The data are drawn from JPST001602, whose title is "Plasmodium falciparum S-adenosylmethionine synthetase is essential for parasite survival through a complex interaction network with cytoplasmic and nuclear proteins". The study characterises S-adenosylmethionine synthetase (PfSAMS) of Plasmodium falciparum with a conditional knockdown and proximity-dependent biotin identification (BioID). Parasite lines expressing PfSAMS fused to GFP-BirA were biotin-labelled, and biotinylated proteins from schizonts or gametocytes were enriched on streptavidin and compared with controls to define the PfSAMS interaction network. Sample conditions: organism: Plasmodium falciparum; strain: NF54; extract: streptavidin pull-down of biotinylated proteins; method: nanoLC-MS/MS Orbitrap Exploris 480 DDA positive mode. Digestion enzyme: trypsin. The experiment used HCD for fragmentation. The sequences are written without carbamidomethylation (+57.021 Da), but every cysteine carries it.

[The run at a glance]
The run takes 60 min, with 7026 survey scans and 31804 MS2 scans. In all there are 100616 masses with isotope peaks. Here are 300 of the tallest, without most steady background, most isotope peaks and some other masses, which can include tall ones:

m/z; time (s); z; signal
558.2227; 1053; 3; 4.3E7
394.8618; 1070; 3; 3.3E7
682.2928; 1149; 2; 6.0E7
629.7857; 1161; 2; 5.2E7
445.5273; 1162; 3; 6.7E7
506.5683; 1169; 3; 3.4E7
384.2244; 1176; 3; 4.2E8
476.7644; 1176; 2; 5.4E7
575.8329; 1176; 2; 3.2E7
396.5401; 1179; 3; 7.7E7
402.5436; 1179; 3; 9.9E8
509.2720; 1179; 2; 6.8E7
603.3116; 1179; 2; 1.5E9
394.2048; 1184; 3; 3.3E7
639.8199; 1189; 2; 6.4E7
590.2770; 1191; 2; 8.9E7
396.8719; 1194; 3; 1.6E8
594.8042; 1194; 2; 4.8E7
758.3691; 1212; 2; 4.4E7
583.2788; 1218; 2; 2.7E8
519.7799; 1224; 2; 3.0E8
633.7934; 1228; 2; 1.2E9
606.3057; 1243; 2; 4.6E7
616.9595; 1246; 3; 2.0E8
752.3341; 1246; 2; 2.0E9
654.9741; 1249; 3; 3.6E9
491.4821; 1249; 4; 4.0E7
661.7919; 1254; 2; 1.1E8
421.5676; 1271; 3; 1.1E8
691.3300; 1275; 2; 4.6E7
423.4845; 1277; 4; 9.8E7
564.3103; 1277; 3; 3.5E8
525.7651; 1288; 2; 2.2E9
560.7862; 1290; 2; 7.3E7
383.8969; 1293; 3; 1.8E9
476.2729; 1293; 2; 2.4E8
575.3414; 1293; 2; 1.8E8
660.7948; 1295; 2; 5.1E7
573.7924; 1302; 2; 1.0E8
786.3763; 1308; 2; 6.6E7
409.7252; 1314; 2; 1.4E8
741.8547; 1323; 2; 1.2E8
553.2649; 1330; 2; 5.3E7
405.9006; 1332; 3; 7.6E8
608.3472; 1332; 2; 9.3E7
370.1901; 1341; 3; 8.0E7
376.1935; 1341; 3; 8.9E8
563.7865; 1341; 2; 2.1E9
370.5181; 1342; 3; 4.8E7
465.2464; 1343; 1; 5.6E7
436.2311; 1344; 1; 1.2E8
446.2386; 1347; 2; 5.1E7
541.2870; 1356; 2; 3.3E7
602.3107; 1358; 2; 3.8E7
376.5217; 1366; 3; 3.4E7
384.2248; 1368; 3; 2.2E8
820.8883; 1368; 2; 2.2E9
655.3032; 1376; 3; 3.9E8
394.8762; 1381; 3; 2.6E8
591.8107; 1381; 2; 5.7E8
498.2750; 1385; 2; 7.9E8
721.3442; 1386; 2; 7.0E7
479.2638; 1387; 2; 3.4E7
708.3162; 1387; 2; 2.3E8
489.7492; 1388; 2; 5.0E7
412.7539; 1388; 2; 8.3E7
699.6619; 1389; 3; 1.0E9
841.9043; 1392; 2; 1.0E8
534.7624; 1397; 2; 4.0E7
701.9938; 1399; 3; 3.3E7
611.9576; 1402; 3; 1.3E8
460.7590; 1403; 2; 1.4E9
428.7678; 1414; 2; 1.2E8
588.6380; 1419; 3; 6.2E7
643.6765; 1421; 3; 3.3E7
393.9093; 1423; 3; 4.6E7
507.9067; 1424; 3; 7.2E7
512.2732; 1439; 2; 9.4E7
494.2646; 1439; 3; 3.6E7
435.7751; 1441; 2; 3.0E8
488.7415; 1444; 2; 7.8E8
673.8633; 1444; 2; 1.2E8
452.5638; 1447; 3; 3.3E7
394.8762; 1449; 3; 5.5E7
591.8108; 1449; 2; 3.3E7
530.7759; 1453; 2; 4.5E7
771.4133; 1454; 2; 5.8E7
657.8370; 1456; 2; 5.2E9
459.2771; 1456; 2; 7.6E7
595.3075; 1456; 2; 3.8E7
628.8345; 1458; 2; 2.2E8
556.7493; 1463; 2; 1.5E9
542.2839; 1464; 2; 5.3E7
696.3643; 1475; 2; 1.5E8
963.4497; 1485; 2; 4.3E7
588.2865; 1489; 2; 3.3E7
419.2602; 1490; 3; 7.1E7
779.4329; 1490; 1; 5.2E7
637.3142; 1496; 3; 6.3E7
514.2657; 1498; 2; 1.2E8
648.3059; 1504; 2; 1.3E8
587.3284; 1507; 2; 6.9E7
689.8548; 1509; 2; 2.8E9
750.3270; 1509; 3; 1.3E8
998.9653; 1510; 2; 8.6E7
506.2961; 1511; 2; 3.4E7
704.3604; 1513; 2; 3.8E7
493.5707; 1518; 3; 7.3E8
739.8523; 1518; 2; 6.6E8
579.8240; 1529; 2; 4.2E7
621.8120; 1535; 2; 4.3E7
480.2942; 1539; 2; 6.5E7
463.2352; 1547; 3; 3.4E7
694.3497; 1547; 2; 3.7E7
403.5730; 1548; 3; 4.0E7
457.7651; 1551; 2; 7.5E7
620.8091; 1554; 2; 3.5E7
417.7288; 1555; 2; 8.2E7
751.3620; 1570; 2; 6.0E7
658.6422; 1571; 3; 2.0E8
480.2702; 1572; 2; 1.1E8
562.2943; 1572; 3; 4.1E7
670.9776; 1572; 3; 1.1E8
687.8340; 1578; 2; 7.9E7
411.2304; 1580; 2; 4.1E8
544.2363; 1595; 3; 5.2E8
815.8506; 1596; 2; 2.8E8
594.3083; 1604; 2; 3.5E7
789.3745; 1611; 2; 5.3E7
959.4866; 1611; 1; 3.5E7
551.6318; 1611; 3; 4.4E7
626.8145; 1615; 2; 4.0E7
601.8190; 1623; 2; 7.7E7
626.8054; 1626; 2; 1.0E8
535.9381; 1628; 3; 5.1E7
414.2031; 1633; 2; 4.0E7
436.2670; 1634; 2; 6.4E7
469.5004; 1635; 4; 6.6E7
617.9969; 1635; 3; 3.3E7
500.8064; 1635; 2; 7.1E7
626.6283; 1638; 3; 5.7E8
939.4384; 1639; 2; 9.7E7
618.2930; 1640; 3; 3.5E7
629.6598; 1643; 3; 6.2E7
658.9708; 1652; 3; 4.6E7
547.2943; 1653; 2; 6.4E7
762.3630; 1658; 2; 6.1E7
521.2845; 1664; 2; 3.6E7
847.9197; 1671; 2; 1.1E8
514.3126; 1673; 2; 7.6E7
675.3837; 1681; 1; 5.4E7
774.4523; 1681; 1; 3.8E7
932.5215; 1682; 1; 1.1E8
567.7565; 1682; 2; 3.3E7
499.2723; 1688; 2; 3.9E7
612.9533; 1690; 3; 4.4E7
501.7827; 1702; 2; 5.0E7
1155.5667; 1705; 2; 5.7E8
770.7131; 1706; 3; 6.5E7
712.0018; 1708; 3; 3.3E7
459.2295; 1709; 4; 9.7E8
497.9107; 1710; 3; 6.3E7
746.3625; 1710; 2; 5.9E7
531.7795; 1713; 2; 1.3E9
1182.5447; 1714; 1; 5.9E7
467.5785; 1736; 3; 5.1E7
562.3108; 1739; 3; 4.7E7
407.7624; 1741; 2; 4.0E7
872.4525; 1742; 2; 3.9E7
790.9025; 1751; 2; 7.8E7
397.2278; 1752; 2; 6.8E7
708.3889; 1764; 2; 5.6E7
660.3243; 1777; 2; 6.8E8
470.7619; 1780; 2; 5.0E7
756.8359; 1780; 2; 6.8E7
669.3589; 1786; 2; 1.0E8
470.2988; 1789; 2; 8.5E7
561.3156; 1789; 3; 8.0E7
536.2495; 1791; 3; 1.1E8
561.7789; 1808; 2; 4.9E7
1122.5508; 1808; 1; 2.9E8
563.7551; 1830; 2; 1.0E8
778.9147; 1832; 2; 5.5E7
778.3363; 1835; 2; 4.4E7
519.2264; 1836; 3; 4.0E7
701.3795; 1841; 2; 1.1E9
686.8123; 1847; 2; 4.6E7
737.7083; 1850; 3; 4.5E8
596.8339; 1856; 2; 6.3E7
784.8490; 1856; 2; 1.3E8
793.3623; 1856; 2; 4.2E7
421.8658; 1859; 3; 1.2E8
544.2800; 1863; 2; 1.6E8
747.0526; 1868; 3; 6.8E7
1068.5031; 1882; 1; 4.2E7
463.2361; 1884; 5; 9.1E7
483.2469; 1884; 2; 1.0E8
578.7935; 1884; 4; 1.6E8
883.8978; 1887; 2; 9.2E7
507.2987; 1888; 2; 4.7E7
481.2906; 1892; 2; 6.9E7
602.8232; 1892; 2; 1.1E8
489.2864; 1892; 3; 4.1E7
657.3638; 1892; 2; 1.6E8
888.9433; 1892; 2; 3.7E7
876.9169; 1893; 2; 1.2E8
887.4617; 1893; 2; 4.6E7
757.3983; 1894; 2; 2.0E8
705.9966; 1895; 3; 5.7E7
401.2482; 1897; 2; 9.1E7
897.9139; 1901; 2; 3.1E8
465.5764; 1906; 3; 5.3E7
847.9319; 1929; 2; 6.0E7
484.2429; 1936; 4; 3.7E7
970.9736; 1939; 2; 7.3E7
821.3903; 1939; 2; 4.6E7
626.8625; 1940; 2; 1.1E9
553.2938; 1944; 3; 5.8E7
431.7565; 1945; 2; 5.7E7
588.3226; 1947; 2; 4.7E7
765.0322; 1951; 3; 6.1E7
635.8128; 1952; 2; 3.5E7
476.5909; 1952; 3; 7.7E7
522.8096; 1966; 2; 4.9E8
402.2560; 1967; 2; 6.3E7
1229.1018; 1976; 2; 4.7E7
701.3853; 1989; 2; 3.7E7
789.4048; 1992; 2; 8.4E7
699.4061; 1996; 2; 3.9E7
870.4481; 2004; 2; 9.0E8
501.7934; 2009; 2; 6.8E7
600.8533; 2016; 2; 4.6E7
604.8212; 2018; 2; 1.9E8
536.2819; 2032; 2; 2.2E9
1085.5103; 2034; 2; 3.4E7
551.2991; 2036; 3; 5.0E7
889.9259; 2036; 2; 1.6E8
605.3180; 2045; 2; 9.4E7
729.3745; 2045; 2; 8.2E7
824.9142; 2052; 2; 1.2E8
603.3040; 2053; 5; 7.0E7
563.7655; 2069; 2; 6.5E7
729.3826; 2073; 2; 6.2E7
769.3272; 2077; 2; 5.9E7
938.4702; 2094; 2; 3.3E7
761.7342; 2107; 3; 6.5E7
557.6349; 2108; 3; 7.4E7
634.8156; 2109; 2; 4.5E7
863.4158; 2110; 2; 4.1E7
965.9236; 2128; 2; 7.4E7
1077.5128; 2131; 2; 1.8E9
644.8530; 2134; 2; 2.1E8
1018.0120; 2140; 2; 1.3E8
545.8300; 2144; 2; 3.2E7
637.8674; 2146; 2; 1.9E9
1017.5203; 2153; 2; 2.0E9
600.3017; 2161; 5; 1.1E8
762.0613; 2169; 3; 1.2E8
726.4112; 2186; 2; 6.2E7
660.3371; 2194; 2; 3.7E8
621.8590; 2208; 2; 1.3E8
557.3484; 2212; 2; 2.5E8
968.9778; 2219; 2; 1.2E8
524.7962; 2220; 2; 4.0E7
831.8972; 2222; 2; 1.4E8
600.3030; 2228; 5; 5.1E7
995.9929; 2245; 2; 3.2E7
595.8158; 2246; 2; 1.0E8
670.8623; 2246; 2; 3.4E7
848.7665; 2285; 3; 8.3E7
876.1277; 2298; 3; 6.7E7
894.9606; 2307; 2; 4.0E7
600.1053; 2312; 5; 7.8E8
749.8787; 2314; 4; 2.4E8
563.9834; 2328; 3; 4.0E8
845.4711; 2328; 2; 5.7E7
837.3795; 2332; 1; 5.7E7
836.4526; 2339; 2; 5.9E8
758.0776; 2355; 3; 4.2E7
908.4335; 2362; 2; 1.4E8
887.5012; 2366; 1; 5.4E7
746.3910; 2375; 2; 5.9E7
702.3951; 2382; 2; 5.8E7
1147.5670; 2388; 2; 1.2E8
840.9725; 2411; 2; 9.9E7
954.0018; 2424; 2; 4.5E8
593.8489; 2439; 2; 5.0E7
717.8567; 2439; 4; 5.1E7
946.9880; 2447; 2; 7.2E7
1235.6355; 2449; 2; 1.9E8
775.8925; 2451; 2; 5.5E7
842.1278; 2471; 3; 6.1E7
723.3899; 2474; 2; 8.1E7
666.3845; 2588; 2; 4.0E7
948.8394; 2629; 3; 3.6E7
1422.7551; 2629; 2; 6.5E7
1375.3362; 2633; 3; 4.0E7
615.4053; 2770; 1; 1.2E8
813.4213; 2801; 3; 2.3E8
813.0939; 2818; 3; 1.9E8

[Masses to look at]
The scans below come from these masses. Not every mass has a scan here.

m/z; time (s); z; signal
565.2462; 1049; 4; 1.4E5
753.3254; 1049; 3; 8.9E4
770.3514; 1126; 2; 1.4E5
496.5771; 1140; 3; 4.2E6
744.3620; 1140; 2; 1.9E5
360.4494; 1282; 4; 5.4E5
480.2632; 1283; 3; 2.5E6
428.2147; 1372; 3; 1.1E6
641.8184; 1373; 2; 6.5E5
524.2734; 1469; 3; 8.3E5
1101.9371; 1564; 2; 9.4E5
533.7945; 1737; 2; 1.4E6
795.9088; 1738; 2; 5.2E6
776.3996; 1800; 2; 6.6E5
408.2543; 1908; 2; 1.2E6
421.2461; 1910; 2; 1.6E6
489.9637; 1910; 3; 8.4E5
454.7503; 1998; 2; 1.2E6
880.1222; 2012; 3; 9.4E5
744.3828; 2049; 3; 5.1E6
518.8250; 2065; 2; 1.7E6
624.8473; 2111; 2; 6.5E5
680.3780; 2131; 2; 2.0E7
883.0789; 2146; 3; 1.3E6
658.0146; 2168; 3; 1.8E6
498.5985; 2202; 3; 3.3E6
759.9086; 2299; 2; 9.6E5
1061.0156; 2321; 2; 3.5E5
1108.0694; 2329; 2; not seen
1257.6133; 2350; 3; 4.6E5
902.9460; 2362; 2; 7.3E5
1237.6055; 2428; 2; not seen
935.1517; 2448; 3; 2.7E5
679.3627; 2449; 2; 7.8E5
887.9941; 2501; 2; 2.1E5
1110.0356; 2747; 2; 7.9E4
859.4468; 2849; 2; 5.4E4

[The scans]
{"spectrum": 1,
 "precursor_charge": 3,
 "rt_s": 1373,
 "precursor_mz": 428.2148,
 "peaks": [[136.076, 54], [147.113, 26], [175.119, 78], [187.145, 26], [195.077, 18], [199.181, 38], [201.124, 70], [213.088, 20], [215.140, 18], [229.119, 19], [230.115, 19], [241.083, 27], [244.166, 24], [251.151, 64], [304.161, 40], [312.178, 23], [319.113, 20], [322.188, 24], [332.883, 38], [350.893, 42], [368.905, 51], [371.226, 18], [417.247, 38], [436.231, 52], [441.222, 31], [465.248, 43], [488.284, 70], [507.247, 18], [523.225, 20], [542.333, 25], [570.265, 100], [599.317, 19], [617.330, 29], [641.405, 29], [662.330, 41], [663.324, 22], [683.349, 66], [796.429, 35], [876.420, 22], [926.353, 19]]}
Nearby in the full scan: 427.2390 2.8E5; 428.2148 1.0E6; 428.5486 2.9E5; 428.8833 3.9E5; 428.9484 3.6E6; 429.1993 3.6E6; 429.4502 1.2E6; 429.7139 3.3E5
Top hit: EEDILLEEHR
Confidence in the match: confident, 99%
Identified fragments: y1 at 175.119; y2 at 312.178; y3 at 441.222; y4 at 570.265; y5 at 683.349; y6 at 796.429; b2-18 at 241.083

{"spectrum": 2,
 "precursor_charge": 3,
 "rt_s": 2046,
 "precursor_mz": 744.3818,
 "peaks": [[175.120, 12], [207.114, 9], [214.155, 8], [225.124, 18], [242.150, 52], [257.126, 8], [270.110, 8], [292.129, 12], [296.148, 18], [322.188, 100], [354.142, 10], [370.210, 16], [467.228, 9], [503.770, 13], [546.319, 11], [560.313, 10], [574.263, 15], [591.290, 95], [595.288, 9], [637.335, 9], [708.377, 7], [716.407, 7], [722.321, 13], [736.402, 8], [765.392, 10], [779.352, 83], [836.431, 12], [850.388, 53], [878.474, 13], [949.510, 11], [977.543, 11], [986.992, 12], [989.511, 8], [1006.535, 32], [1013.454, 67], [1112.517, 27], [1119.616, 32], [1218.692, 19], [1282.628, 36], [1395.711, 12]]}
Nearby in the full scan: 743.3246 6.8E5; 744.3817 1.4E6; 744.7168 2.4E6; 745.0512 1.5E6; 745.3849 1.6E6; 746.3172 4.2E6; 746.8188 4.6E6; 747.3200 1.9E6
Top hit: IQQISEHIGIVYAGMPGDFR
Confidence in the match: confident, 99%
Identified fragments: y1 at 175.120; y2 at 322.188; y5 at 591.290; y5^2+ at 296.148; y7 at 779.352; y8 at 850.388; y9 at 1013.454; y10 at 1112.517; y12 at 1282.628; y13 at 1395.711; b2 at 242.150; b3 at 370.210; b7 at 836.431; b8 at 949.510; b9 at 1006.535; b9^2+ at 503.770; b10 at 1119.616; b10^2+ at 560.313; b11 at 1218.692; y5-17 at 574.263; y18-17^2+ at 986.992; b2-17 at 225.124; b9-17 at 989.511; a2 at 214.155; int QQ at 257.126; int PGD at 270.110; int YAG at 292.129; int SEH at 354.142; int ISEH at 467.228

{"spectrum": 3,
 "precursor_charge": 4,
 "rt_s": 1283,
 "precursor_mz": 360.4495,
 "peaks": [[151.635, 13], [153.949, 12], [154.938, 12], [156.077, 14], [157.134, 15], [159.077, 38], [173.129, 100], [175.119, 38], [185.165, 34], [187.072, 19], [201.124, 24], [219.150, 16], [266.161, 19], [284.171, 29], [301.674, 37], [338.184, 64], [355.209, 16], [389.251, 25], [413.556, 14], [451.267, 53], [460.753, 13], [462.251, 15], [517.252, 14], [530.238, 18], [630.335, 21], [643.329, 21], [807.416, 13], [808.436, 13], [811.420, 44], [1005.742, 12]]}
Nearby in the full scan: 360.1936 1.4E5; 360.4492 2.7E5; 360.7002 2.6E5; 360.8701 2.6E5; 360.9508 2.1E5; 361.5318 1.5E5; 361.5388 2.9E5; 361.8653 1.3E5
Top hit: TVGEIKPALMDHK
Confidence in the match: fairly confident, 90%
Identified fragments: y2 at 284.171; y4 at 530.238; y5 at 643.329; y7 at 811.420; y11^3+ at 413.556; b2 at 201.124; y2-18 at 266.161; a2 at 173.129

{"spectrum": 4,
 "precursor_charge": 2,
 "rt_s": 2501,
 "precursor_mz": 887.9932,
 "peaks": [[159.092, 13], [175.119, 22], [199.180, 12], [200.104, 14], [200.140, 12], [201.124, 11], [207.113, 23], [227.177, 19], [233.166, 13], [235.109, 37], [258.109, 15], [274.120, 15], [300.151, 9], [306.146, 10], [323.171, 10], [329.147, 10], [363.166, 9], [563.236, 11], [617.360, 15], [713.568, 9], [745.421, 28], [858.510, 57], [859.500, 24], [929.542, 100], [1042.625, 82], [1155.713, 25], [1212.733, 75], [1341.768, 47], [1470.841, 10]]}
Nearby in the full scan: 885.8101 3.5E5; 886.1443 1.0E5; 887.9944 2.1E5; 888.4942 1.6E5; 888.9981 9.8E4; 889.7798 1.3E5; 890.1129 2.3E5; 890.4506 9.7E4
Top hit: YAAQEGLLALQSELLR
Confidence in the match: confident, 99%
Identified fragments: y1 at 175.119; y5 at 617.360; y6 at 745.421; y7 at 858.510; y8 at 929.542; y9 at 1042.625; y10 at 1155.713; y11 at 1212.733; y12 at 1341.768; b2 at 235.109; b3 at 306.146; a2 at 207.113; int LL-28 at 199.180; int AQ at 200.104; int LL at 227.177; int QE at 258.109; int AQE at 329.147

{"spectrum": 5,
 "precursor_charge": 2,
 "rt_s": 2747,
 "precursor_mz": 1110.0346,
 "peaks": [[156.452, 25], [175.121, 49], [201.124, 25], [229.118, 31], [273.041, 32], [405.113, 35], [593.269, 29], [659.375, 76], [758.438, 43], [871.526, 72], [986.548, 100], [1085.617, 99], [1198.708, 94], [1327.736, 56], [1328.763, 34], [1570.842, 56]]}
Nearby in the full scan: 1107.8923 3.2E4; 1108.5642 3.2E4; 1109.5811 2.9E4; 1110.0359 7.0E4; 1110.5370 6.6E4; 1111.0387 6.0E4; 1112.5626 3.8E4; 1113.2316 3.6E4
Top hit: IDMCEDQELVDLVELEIR
Confidence in the match: confident, 99%
Identified fragments: y1 at 175.121; y5 at 659.375; y6 at 758.438; y7 at 871.526; y8 at 986.548; y9 at 1085.617; y10 at 1198.708; y11 at 1327.736; y13 at 1570.842; b2 at 229.118; a2 at 201.124

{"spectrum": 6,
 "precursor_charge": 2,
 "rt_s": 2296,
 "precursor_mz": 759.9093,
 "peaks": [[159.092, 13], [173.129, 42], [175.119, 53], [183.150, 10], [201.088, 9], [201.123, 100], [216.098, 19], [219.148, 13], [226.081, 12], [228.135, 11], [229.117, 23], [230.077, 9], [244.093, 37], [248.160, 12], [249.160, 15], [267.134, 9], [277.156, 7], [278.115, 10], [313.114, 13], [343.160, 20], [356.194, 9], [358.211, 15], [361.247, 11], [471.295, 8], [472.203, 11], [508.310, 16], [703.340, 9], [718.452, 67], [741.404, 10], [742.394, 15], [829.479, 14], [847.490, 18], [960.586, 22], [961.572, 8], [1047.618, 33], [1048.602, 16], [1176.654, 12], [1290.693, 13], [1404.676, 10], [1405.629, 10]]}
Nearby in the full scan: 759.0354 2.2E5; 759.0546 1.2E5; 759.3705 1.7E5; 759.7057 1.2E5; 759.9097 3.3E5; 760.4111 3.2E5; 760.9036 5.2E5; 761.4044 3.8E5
Top hit: DINESLEPLFLTK
Confidence in the match: confident, 99%
Identified fragments: y2 at 248.160; y3 at 361.247; y4 at 508.310; y6 at 718.452; y7 at 847.490; y8 at 960.586; y9 at 1047.618; y10 at 1176.654; y11 at 1290.693; b2 at 229.117; b3 at 343.160; b4 at 472.203; y7-18 at 829.479; a2 at 201.123; int NE-28 at 216.098; int NE-18 at 226.081; int IN at 228.135; int NE at 244.093; int PLF at 358.211; int PLFL at 471.295

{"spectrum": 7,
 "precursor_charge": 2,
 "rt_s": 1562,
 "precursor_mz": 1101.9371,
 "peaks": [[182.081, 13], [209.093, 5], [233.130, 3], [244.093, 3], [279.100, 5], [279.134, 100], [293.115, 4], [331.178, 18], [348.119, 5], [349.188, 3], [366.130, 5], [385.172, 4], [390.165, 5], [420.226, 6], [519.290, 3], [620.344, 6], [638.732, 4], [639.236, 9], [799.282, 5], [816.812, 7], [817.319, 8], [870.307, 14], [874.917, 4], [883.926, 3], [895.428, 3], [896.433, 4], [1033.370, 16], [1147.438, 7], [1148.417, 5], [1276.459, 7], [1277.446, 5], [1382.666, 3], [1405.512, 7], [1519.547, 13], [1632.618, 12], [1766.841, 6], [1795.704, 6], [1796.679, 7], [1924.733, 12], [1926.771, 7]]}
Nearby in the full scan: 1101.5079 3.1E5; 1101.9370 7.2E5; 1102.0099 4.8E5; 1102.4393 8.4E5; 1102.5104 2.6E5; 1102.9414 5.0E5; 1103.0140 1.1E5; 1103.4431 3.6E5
Top hit: HEDEQCAYNEENIYEPY
Confidence in the match: confident, 99%
Identified fragments: y1 at 182.081; y2 at 279.134; b5 at 639.236; b7 at 870.307; b8 at 1033.370; b10 at 1276.459; b10^2+ at 638.732; b11 at 1405.512; b12 at 1519.547; b13 at 1632.618; b13^2+ at 816.812; b14 at 1795.704; b15 at 1924.733; y3-18 at 390.165; int NE at 244.093; int YE at 293.115; b13^2+ M+1 at 817.319

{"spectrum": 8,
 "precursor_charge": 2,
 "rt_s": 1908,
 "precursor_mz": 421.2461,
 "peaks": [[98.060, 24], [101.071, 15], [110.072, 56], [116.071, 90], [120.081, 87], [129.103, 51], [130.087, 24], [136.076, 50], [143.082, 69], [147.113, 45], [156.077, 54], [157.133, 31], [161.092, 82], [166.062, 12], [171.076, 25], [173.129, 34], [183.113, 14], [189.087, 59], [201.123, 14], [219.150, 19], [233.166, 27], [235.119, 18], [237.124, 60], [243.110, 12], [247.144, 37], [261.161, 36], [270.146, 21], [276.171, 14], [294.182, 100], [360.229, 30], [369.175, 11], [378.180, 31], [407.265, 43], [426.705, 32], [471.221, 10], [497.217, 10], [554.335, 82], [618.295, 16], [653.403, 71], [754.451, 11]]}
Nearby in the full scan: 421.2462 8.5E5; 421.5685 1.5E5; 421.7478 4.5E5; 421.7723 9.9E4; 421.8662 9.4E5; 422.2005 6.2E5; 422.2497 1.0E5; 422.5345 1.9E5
Top hit: STVFLFK
Confidence in the match: confident, 99%
Identified fragments: y1 at 147.113; y2 at 294.182; y3 at 407.265; y4 at 554.335; y5 at 653.403; y6 at 754.451; b2 at 189.087; y1-18 at 129.103; y1-17 at 130.087; y2-18 at 276.171; b2-18 at 171.076; b3-18 at 270.146; a2 at 161.092; int TV-28 at 173.129; int TV-18 at 183.113; int TV at 201.123; int VF-28 at 219.150; int FL-28 at 233.166; int VF at 247.144; int FL at 261.161; int VFL at 360.229; imm F at 120.081

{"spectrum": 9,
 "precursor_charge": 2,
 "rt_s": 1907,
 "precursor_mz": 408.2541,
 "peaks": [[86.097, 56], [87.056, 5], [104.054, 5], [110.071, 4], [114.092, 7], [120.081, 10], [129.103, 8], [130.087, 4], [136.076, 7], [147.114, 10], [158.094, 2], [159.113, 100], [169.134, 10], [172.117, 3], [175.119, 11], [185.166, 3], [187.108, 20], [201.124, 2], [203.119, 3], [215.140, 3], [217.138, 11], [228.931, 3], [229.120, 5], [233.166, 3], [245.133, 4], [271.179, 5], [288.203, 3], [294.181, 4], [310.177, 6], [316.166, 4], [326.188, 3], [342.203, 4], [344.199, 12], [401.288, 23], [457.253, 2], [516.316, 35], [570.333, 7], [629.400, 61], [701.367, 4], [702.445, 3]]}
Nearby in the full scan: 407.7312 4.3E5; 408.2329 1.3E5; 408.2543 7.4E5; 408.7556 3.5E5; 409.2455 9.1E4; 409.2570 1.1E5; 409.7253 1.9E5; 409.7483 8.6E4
Top hit: SVIDILR
Confidence in the match: confident, 98%
Identified fragments: y1 at 175.119; y2 at 288.203; y3 at 401.288; y4 at 516.316; y5 at 629.400; b2 at 187.108; y1-17 at 158.094; y2-17 at 271.179; a2 at 159.113; int ID-28 at 201.124; int ID at 229.120; int IDI at 342.203; imm L/I at 86.097

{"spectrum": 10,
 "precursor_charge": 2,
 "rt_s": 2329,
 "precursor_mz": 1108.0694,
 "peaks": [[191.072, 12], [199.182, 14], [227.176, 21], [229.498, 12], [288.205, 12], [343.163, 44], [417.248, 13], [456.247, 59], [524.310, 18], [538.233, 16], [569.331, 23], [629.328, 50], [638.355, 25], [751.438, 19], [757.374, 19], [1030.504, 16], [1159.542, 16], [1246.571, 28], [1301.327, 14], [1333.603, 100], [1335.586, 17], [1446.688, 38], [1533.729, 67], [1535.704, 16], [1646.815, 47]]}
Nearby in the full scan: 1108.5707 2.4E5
Top hit: ILNDILSISSECIQPDELR
Confidence in the match: confident, 99%
Identified fragments: y2 at 288.205; y3 at 417.248; y5 at 629.328; y8 at 1030.504; y9 at 1159.542; y10 at 1246.571; y11 at 1333.603; y12 at 1446.688; y13 at 1533.729; y14 at 1646.815; b2 at 227.176; b4 at 456.247; b5 at 569.331; b7-18 at 751.438; a2 at 199.182; int LND at 343.163

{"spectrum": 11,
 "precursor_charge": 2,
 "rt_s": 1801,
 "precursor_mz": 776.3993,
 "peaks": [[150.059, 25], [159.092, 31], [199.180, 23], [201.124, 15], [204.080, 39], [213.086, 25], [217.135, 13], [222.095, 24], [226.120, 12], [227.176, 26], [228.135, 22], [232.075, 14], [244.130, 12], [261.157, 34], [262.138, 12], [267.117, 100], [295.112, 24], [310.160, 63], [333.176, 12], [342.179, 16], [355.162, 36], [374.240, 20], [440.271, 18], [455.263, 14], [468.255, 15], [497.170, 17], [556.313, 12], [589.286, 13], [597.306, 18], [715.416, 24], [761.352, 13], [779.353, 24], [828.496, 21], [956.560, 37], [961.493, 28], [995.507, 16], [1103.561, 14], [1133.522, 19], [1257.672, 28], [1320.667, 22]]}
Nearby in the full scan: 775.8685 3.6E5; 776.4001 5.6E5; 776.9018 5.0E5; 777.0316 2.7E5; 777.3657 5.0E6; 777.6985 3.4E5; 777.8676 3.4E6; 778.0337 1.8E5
Top hit: MYSDVQINNIINK
Confidence in the match: confident, 99%
Identified fragments: y2 at 261.157; y3 at 374.240; y6 at 715.416; y7 at 828.496; y8 at 956.560; y11 at 1257.672; b2 at 295.112; b4 at 497.170; y2-17 at 244.130; a2 at 267.117; int INN at 342.179; int VQIN at 455.263

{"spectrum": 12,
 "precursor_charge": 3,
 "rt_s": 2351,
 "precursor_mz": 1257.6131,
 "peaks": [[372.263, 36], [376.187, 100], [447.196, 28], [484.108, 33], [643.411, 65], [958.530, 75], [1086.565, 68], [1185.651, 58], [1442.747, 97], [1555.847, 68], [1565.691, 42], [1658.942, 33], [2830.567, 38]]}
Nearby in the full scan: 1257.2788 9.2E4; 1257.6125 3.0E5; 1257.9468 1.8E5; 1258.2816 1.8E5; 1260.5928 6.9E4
Top hit: FIDYTNNSDITNSLMDEIQIEQVQAEDGTIKPK picked at isotope +1
Confidence in the match: leaning, 80%
Identified fragments: y3 at 372.263; y6 at 643.411; y9 at 958.530; y10 at 1086.565; y11 at 1185.651; y13 at 1442.747; y14 at 1555.847; b3 at 376.187

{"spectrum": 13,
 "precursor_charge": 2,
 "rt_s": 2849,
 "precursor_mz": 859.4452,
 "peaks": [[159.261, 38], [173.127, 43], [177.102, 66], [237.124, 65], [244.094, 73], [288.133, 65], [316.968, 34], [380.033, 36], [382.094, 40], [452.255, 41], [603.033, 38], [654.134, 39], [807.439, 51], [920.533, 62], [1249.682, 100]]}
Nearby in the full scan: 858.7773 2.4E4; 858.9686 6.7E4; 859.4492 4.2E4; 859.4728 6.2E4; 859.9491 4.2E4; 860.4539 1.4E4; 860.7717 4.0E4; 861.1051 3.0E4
Top hit: GFTYTDILNQLFGTK
Confidence in the match: fairly confident, 90%
Identified fragments: y4 at 452.255; y7 at 807.439; y8 at 920.533; y11 at 1249.682; b3-18 at 288.133; a2 at 177.102

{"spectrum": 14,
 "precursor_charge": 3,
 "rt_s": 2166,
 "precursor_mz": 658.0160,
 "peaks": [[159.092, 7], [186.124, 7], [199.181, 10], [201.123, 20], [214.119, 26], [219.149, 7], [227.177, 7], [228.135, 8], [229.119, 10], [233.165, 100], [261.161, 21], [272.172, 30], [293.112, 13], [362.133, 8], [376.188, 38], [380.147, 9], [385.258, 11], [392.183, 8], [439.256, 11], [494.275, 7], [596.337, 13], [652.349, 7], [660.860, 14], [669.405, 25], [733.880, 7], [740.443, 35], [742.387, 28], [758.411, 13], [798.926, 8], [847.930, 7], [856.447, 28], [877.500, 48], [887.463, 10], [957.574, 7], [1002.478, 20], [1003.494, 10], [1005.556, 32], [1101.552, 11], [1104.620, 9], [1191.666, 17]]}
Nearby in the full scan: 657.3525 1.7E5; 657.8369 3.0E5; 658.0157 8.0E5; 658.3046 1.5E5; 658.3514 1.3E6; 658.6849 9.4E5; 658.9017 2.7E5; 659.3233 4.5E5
Top hit: FIDIYESVQHAGNIIPR
Confidence in the match: confident, 99%
Identified fragments: y2 at 272.172; y3 at 385.258; y6 at 669.405; y7 at 740.443; y8 at 877.500; y8^2+ at 439.256; y9 at 1005.556; y10 at 1104.620; y11 at 1191.666; y11^2+ at 596.337; y12^2+ at 660.860; y13^2+ at 742.387; y14^2+ at 798.926; y15^2+ at 856.447; b2 at 261.161; b3 at 376.188; y13-17^2+ at 733.880; y15-17^2+ at 847.930; a2 at 233.165; prec-17^3+ at 652.349; int II-28 at 199.181; int ID-28 at 201.123; int II at 227.177; int VQ at 228.135; int ID at 229.119; int YE at 293.112; int YES-18 at 362.133; int YES at 380.147; int DIY at 392.183

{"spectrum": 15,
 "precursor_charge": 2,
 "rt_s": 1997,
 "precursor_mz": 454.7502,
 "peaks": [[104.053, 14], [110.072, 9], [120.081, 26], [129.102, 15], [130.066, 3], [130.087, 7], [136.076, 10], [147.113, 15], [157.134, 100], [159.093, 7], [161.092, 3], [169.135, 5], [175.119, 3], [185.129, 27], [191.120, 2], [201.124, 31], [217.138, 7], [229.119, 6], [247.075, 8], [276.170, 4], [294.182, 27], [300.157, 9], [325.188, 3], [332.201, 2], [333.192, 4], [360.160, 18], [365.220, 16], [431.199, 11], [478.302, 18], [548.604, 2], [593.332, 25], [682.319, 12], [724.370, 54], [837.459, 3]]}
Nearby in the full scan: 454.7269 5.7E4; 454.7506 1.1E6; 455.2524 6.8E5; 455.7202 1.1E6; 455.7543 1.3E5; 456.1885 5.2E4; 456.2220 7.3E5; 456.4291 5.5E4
Top hit: ALMDLAFK
Confidence in the match: confident, 99%
Identified fragments: y1 at 147.113; y2 at 294.182; y3 at 365.220; y4 at 478.302; y5 at 593.332; y6 at 724.370; y7 at 837.459; b2 at 185.129; b4 at 431.199; y1-18 at 129.102; y1-17 at 130.087; y2-18 at 276.170; a2 at 157.134; int DL-28 at 201.124; int DL at 229.119; int MD at 247.075; int DLA at 300.157; int LMD at 360.160; imm M at 104.053; imm F at 120.081

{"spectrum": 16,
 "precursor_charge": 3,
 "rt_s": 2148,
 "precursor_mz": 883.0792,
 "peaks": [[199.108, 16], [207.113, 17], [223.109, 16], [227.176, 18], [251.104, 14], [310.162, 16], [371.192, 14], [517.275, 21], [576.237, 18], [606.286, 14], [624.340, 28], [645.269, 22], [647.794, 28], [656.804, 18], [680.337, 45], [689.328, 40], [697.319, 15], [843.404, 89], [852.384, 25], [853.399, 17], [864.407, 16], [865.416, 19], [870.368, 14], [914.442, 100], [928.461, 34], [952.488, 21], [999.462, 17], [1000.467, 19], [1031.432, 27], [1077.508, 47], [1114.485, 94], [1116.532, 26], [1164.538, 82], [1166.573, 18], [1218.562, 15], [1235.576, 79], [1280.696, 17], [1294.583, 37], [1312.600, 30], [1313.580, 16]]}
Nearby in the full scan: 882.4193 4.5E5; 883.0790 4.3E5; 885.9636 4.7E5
Top hit: YSTSHIYFDPTVASYAYYNLDR picked at isotope +1
Confidence in the match: confident, 99%
Identified fragments: y4 at 517.275; y5 at 680.337; y6 at 843.404; y7 at 914.442; y8 at 1077.508; y9 at 1164.538; y10 at 1235.576; b2 at 251.104; b5 at 576.237; b6 at 689.328; b7 at 852.384; b8 at 999.462; b9 at 1114.485; b11 at 1312.600; b11^2+ at 656.804; y10-17 at 1218.562; b11-18 at 1294.583; b11-18^2+ at 647.794; a2 at 223.109; int PT at 199.108; b8 M+1 at 1000.467

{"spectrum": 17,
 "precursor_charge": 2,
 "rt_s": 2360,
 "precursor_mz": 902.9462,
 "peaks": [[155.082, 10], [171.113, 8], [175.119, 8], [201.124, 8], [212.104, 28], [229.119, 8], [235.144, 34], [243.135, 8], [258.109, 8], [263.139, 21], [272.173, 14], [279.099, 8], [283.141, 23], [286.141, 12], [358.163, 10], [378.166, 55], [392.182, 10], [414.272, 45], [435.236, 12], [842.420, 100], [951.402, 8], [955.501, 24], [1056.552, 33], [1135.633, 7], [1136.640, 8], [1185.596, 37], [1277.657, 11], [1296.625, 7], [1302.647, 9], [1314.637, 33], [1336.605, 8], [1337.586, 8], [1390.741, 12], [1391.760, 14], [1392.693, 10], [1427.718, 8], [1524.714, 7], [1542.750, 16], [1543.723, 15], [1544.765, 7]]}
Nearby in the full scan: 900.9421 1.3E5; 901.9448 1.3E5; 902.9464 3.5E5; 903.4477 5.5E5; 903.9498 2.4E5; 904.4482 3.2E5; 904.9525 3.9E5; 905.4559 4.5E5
Top hit: VYDLEETLPFYYPR
Confidence in the match: confident, 99%
Identified fragments: y1 at 175.119; y2 at 272.173; y3 at 435.236; y6 at 842.420; y7 at 955.501; y8 at 1056.552; y9 at 1185.596; y10 at 1314.637; y11 at 1427.718; y12 at 1542.750; b2 at 263.139; b3 at 378.166; y10-18 at 1296.625; a2 at 235.144; int DL-28 at 201.124; int DL at 229.119; int LE at 243.135; int YD at 279.099; int DLE at 358.163; int YDL at 392.182

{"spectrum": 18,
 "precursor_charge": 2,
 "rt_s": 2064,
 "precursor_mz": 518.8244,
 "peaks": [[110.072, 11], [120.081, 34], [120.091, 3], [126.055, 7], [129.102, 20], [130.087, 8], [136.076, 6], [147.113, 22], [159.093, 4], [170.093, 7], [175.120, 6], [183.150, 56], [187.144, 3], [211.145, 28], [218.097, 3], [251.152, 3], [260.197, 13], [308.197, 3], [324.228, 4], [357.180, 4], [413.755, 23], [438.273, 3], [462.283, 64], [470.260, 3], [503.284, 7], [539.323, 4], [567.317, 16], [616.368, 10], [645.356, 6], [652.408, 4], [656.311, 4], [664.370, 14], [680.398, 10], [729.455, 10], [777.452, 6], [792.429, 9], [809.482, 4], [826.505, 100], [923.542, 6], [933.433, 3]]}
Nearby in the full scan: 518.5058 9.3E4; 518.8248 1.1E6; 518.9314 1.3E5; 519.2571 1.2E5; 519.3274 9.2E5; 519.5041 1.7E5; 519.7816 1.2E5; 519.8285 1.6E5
Top hit: LPPLLNEIK
Confidence in the match: confident, 99%
Identified fragments: y1 at 147.113; y2 at 260.197; y4 at 503.284; y5 at 616.368; y6 at 729.455; y7 at 826.505; y7^2+ at 413.755; y8^2+ at 462.283; b2 at 211.145; b3 at 308.197; b7 at 777.452; y1-18 at 129.102; y1-17 at 130.087; y7-17 at 809.482; a2 at 183.150; int PLL at 324.228; int LNE at 357.180; int PLLN at 438.273; int LLNE at 470.260; int PLLNE at 567.317; int PPLLNE at 664.370; int PLLNEI at 680.398

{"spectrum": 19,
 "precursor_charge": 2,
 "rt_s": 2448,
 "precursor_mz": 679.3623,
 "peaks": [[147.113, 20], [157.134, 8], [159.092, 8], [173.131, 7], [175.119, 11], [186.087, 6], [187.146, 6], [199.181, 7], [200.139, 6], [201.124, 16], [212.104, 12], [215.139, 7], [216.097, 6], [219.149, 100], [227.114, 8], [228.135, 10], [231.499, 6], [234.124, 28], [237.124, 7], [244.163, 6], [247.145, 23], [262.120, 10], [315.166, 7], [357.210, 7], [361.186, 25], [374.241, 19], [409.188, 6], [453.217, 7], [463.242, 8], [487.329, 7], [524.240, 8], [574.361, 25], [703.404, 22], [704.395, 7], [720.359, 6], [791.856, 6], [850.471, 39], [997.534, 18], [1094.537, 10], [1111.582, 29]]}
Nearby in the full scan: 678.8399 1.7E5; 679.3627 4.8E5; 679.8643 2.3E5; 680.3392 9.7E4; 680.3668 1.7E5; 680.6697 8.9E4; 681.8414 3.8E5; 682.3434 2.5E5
Top hit: FVNFFESINIK
Confidence in the match: confident, 99%
Identified fragments: y1 at 147.113; y3 at 374.241; y4 at 487.329; y5 at 574.361; y6 at 703.404; y7 at 850.471; y8 at 997.534; y9 at 1111.582; b2 at 247.145; b3 at 361.186; y3-17 at 357.210; y9-17 at 1094.537; a2 at 219.149; int SI-28 at 173.131; int IN-28 at 200.139; int SI at 201.124; int IN at 228.135; int NF-28 at 234.124; int NF at 262.120; int SIN at 315.166; int NFF at 409.188

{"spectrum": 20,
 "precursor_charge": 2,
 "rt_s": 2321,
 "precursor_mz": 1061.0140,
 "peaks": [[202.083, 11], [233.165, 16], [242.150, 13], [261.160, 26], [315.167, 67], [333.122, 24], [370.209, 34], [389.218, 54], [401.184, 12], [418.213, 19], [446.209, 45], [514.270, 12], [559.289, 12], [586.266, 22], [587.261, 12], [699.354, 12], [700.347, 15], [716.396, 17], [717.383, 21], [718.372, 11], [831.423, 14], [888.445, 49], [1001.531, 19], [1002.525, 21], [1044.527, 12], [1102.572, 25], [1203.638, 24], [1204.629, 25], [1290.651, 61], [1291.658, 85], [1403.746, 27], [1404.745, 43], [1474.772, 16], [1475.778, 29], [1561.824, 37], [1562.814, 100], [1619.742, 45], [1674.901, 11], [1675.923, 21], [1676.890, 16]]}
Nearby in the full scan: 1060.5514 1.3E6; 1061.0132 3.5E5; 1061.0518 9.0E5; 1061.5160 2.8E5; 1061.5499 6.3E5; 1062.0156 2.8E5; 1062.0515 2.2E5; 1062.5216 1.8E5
Top hit: FLQIPSESFYELYDQNK
Confidence in the match: tentative, 60%
Identified fragments: y13 at 1619.742; b2 at 261.160; b3 at 389.218; a2 at 233.165
Likely interfering peptide: LSNMISALSTTIGDENNIVK [z=2] - b3 at 315.167; b4 at 446.209; b5 at 559.289; y6 at 716.396; y7 at 831.423; y8 at 888.445; y9 at 1001.531; y10 at 1102.572; y12 at 1290.651; y13 at 1403.746; y14 at 1474.772; y16 at 1674.901

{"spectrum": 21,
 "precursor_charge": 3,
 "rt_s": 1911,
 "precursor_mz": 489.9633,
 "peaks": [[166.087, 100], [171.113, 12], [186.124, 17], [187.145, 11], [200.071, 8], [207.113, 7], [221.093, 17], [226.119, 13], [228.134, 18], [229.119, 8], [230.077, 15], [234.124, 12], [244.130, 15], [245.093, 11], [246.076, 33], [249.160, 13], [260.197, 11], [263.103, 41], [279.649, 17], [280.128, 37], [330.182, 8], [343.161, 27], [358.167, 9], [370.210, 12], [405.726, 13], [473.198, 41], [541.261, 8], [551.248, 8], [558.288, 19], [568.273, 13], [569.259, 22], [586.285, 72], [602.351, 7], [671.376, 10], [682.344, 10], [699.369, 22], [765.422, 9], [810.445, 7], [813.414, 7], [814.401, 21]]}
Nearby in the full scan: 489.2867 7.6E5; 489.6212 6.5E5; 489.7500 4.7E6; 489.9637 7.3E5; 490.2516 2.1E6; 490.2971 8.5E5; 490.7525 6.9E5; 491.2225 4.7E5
Top hit: ITQQFLHNIIIK
Confidence in the match: tentative, 60%
Identified fragments: y2 at 260.197; y3^2+ at 187.145

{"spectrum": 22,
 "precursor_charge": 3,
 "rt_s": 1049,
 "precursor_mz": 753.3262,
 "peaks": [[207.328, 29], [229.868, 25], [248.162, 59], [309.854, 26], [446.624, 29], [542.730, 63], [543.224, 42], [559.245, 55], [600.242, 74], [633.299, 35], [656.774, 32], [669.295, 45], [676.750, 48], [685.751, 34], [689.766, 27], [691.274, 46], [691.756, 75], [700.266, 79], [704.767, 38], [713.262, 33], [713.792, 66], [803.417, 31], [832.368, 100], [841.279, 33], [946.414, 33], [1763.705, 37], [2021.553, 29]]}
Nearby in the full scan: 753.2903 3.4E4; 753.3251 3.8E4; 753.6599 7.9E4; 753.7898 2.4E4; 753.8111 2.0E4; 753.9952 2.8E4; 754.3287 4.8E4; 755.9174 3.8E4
Top hit: RPDNADYHDDLNPENEDTK
Confidence in the match: fairly confident, 90%
Identified fragments: y2 at 248.162; y8 at 946.414; b6 at 669.295; b7 at 832.368; b9^2+ at 542.730; b10^2+ at 600.242; b11^2+ at 656.774; b12^2+ at 713.792

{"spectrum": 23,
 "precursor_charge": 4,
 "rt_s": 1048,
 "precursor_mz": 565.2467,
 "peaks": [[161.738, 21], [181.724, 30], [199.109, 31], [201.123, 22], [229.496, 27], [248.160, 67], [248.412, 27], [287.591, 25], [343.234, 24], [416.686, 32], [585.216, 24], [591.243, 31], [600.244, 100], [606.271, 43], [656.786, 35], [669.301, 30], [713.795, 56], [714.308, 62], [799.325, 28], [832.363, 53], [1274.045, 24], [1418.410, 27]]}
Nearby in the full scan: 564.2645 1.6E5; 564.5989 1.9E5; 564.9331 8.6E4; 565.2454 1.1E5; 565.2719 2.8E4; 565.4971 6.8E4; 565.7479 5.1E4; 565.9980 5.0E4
The same neutral mass as scan 22, at another charge and at about the same time. Recurring here: scan 22's b6, b7, b10^2+, b11^2+ and y2.
Top hit: RPDNADYHDDLNPENEDTK
Confidence in the match: fairly confident, 90%
Identified fragments: y2 at 248.160; y5 at 606.271; b6 at 669.301; b7 at 832.363; b7^2+ at 416.686; b10^2+ at 600.244; b11^2+ at 656.786; b10-18^2+ at 591.243; int PENED at 585.216

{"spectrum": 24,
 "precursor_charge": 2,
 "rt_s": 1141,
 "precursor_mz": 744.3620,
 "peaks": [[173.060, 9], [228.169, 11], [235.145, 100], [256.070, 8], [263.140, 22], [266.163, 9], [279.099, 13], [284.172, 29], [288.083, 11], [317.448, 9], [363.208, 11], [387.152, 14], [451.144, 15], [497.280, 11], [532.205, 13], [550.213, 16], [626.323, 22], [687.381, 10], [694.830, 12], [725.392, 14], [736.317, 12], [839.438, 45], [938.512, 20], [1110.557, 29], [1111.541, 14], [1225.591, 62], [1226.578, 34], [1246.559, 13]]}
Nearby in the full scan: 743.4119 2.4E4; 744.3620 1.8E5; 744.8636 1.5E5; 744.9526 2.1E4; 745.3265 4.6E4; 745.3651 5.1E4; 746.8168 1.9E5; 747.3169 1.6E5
Top hit: VYDGDVNVENVHK
Confidence in the match: confident, 99%
Identified fragments: y2 at 284.172; y4 at 497.280; y5 at 626.323; y6 at 725.392; y7 at 839.438; y8 at 938.512; y10 at 1110.557; y11 at 1225.591; y12^2+ at 694.830; b2 at 263.140; b5 at 550.213; y2-18 at 266.163; b5-18 at 532.205; a2 at 235.145; int YD at 279.099; int DGD at 288.083; int DGDV at 387.152; int YDGD at 451.144

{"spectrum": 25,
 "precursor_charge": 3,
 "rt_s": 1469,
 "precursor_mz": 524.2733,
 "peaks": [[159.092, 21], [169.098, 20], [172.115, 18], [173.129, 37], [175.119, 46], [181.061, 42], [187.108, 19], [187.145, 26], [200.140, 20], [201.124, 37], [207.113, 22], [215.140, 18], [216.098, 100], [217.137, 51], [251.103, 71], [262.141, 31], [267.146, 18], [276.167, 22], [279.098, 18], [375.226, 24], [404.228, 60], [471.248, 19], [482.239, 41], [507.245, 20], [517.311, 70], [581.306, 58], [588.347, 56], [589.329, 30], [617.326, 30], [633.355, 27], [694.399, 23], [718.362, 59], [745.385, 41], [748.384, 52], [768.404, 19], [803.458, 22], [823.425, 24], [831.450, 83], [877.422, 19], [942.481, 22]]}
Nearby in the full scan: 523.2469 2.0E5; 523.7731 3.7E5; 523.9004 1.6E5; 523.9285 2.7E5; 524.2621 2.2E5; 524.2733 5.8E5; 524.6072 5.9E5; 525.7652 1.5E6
Top hit: SASHVVLECALQTR
Confidence in the match: confident, 99%
Identified fragments: y1 at 175.119; y2 at 276.167; y3 at 404.228; y4 at 517.311; y5 at 588.347; y6 at 748.384; y7 at 877.422; b5 at 482.239; b6 at 581.306; b7 at 694.399; b8 at 823.425

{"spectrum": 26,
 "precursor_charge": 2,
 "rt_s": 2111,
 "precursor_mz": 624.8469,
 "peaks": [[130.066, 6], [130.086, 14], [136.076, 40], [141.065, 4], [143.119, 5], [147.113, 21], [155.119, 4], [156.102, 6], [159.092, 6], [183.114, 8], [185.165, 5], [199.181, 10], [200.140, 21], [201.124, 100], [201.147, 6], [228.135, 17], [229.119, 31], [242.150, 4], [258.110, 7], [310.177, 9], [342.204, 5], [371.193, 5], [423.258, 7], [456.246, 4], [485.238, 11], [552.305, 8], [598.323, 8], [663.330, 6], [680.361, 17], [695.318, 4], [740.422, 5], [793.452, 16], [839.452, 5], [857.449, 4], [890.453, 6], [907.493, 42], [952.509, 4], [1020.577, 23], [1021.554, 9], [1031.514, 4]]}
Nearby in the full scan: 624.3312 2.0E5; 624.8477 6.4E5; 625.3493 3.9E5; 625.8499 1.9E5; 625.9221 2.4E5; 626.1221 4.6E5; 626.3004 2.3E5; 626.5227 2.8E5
Top hit: DIINIQELYK
Confidence in the match: confident, 99%
Identified fragments: y1 at 147.113; y2 at 310.177; y3 at 423.258; y4 at 552.305; y5 at 680.361; y6 at 793.452; y7 at 907.493; y8 at 1020.577; b2 at 229.119; b3 at 342.204; b4 at 456.246; y1-17 at 130.086; y5-17 at 663.330; a2 at 201.124; int IN-28 at 200.140; int IN at 228.135; int IQ at 242.150; int QE at 258.110; int IQE at 371.193; int NIQE at 485.238; imm Y at 136.076

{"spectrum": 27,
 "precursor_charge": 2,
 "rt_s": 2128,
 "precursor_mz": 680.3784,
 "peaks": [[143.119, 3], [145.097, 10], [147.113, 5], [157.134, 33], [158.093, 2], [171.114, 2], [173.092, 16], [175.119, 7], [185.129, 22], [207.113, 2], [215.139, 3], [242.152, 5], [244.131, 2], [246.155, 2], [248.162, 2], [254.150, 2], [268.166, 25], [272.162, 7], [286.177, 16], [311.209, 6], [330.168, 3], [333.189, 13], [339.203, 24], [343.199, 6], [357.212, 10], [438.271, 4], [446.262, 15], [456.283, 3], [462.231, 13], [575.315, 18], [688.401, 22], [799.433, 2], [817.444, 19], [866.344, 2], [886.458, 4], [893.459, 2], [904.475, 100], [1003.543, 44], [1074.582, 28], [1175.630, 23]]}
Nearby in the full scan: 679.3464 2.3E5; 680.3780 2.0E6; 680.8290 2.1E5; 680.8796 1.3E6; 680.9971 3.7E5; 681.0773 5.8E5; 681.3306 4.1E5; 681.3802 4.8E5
Top hit: ALTAVSELIESAR
Confidence in the match: confident, 99%
Identified fragments: y1 at 175.119; y2 at 246.155; y3 at 333.189; y4 at 462.231; y5 at 575.315; y6 at 688.401; y7 at 817.444; y8 at 904.475; y9 at 1003.543; y10 at 1074.582; y11 at 1175.630; b2 at 185.129; b3 at 286.177; b4 at 357.212; b5 at 456.283; y1-17 at 158.093; y7-18 at 799.433; y8-18 at 886.458; b3-18 at 268.166; b4-18 at 339.203; b5-18 at 438.271; a2 at 157.134; int AV-28 at 143.119; int TA-28 at 145.097; int AV at 171.114; int TA at 173.092; int LT at 215.139; int TAV-18 at 254.150; int TAV at 272.162; int SEL at 330.168

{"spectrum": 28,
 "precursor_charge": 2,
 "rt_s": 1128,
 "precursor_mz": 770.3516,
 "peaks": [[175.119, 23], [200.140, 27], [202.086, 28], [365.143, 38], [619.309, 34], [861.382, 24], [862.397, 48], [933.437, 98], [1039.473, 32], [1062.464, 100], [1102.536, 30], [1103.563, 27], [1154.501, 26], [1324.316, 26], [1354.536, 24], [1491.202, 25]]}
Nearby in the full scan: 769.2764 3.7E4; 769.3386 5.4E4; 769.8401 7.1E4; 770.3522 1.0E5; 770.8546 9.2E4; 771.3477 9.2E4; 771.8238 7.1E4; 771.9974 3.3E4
Top hit: YSNIEANESEEVR
Confidence in the match: confident, 99%
Identified fragments: y1 at 175.119; y5 at 619.309; y7 at 862.397; y8 at 933.437; y9 at 1062.464; b3 at 365.143

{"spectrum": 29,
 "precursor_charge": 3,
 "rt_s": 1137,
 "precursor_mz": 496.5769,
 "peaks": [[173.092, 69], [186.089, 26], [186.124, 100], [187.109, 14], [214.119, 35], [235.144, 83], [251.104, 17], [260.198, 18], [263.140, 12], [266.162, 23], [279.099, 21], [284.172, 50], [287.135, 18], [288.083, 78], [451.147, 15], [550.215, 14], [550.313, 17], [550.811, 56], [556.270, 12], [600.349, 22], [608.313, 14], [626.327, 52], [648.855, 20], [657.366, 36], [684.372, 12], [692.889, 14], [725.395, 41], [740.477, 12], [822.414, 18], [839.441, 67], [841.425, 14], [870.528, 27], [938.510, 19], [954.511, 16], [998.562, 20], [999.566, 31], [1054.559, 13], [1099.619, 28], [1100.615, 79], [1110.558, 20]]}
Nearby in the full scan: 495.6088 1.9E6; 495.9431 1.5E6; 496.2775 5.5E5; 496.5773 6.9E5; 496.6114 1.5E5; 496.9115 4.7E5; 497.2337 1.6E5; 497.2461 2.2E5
Same neutral mass as scan 24, in a different charge state and at about the same time. Recurring here: scan 24's b2, b5, y2, y5, y6, y7, y8 and y10.
Top hit: VYDGDVNVENVHK
Confidence in the match: confident, 99%
Identified fragments: y2 at 284.172; y5 at 626.327; y6 at 725.395; y7 at 839.441; y8 at 938.510; y10 at 1110.558; b2 at 263.140; b5 at 550.215; y2-18 at 266.162; y5-18 at 608.313; y7-17 at 822.414; a2 at 235.144; int DGD at 288.083; int YDGD at 451.147
Likely interfering peptide: TANVTEENRPIIK [z=3] - b2 at 173.092; y2 at 260.198; b3 at 287.135; y6 at 740.477; y8 at 998.562; y9 at 1099.619

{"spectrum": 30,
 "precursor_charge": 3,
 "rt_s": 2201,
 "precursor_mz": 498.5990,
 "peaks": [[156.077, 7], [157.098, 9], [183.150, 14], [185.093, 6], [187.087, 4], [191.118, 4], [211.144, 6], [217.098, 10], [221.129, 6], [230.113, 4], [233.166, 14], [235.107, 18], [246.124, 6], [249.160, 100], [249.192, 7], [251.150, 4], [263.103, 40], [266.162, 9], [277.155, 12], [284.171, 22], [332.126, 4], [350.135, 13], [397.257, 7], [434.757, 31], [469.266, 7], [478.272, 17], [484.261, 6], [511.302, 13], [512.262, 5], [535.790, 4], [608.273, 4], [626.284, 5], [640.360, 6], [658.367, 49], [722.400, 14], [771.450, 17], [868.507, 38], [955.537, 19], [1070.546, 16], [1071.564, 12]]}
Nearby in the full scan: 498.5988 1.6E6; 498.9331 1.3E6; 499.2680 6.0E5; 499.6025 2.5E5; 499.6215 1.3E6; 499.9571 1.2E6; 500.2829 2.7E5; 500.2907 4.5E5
Top hit: YIFDSPIFNLHK
Confidence in the match: confident, 99%
Identified fragments: y2 at 284.171; y3 at 397.257; y4 at 511.302; y5 at 658.367; y6 at 771.450; y7 at 868.507; y7^2+ at 434.757; y8 at 955.537; y8^2+ at 478.272; y9^2+ at 535.790; b2 at 277.155; b5 at 626.284; y2-18 at 266.162; y8-18^2+ at 469.266; b5-18 at 608.273; a2 at 249.160; int SP-28 at 157.098; int PI-28 at 183.150; int SP at 185.093; int PI at 211.144; int FD-28 at 235.107; int LH at 251.150; int FD at 263.103; int FDS-18 at 332.126; int FDS at 350.135; int FNLH at 512.262; int PIFNLH at 722.400

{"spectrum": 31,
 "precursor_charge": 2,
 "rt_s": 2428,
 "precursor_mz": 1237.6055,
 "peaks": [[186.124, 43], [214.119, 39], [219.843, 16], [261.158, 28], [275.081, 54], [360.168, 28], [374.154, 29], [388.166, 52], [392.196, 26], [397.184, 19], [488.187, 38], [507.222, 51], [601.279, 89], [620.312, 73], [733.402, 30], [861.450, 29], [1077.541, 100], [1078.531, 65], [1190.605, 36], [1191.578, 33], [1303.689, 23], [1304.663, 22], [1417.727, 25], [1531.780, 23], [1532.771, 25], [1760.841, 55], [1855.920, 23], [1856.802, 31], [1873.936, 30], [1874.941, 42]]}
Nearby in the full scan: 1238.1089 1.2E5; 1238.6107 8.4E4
Top hit: NVCNILNDNNLISEQILDMNK
Confidence in the match: confident, 99%
Identified fragments: y2 at 261.158; y3 at 392.196; y4 at 507.222; y5 at 620.312; y6 at 733.402; y7 at 861.450; y9 at 1077.541; y10 at 1190.605; y11 at 1303.689; y12 at 1417.727; y13 at 1531.780; y15 at 1760.841; y16 at 1873.936; b2 at 214.119; b3 at 374.154; b4 at 488.187; b5 at 601.279; y16-18 at 1855.920; a2 at 186.124; int CN at 275.081; int CNI at 388.166; y13 M+1 at 1532.771; y16 M+1 at 1874.941

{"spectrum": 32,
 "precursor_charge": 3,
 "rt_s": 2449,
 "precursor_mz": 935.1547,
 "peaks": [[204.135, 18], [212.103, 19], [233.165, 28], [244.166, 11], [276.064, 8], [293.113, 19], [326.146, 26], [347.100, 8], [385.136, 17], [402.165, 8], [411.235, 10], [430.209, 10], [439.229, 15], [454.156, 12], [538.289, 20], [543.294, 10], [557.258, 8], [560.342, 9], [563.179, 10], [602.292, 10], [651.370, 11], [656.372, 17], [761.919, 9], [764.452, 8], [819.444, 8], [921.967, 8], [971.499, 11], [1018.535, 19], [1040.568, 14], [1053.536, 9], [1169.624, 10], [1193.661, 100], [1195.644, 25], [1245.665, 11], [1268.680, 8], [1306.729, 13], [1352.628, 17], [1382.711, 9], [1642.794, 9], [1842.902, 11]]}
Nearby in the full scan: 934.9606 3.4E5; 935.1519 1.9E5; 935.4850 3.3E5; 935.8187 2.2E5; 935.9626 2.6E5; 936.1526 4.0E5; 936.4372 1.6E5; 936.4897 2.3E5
Top hit: FIPNNLYVTVEMNVETEHIGSVIGK
Confidence in the match: fairly confident, 90%
Identified fragments: y2 at 204.135; y6 at 560.342; y10 at 1040.568; y11 at 1169.624; y12 at 1268.680; y13 at 1382.711; y15 at 1642.794; y17 at 1842.902; y17^2+ at 921.967; y18^2+ at 971.499; a2 at 233.165; int PNN at 326.146; int IPNN at 439.229; int PNNLY at 602.292

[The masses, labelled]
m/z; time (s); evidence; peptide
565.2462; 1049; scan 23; RPDNADYHDDLNPENEDTK
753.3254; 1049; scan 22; RPDNADYHDDLNPENEDTK
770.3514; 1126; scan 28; YSNIEANESEEVR
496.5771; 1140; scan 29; VYDGDVNVENVHK
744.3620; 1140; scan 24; VYDGDVNVENVHK
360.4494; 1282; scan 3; TVGEIKPALMDHK
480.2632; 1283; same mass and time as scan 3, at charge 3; TVGEIKPALMDHK
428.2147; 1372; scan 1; EEDILLEEHR
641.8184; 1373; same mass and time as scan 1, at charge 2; EEDILLEEHR
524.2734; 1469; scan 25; SASHVVLECALQTR
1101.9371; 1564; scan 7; HEDEQCAYNEENIYEPY
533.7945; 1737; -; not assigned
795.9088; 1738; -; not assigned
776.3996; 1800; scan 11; MYSDVQINNIINK
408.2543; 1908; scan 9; SVIDILR
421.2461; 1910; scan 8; STVFLFK
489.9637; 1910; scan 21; ITQQFLHNIIIK (uncertain)
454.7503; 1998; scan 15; ALMDLAFK
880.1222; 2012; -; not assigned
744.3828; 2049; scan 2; IQQISEHIGIVYAGMPGDFR
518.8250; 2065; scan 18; LPPLLNEIK
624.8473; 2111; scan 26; DIINIQELYK
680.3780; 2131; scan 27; ALTAVSELIESAR
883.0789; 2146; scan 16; YSTSHIYFDPTVASYAYYNLDR picked at isotope +1
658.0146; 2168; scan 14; FIDIYESVQHAGNIIPR
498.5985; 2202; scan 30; YIFDSPIFNLHK
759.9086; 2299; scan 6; DINESLEPLFLTK
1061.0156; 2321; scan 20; FLQIPSESFYELYDQNK (uncertain)
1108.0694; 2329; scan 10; ILNDILSISSECIQPDELR
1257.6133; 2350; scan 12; FIDYTNNSDITNSLMDEIQIEQVQAEDGTIKPK picked at isotope +1 (uncertain)
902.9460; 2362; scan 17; VYDLEETLPFYYPR
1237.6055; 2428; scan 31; NVCNILNDNNLISEQILDMNK
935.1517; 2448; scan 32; FIPNNLYVTVEMNVETEHIGSVIGK
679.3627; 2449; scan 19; FVNFFESINIK
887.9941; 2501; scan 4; YAAQEGLLALQSELLR
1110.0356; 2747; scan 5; IDMCEDQELVDLVELEIR
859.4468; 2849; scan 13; GFTYTDILNQLFGTK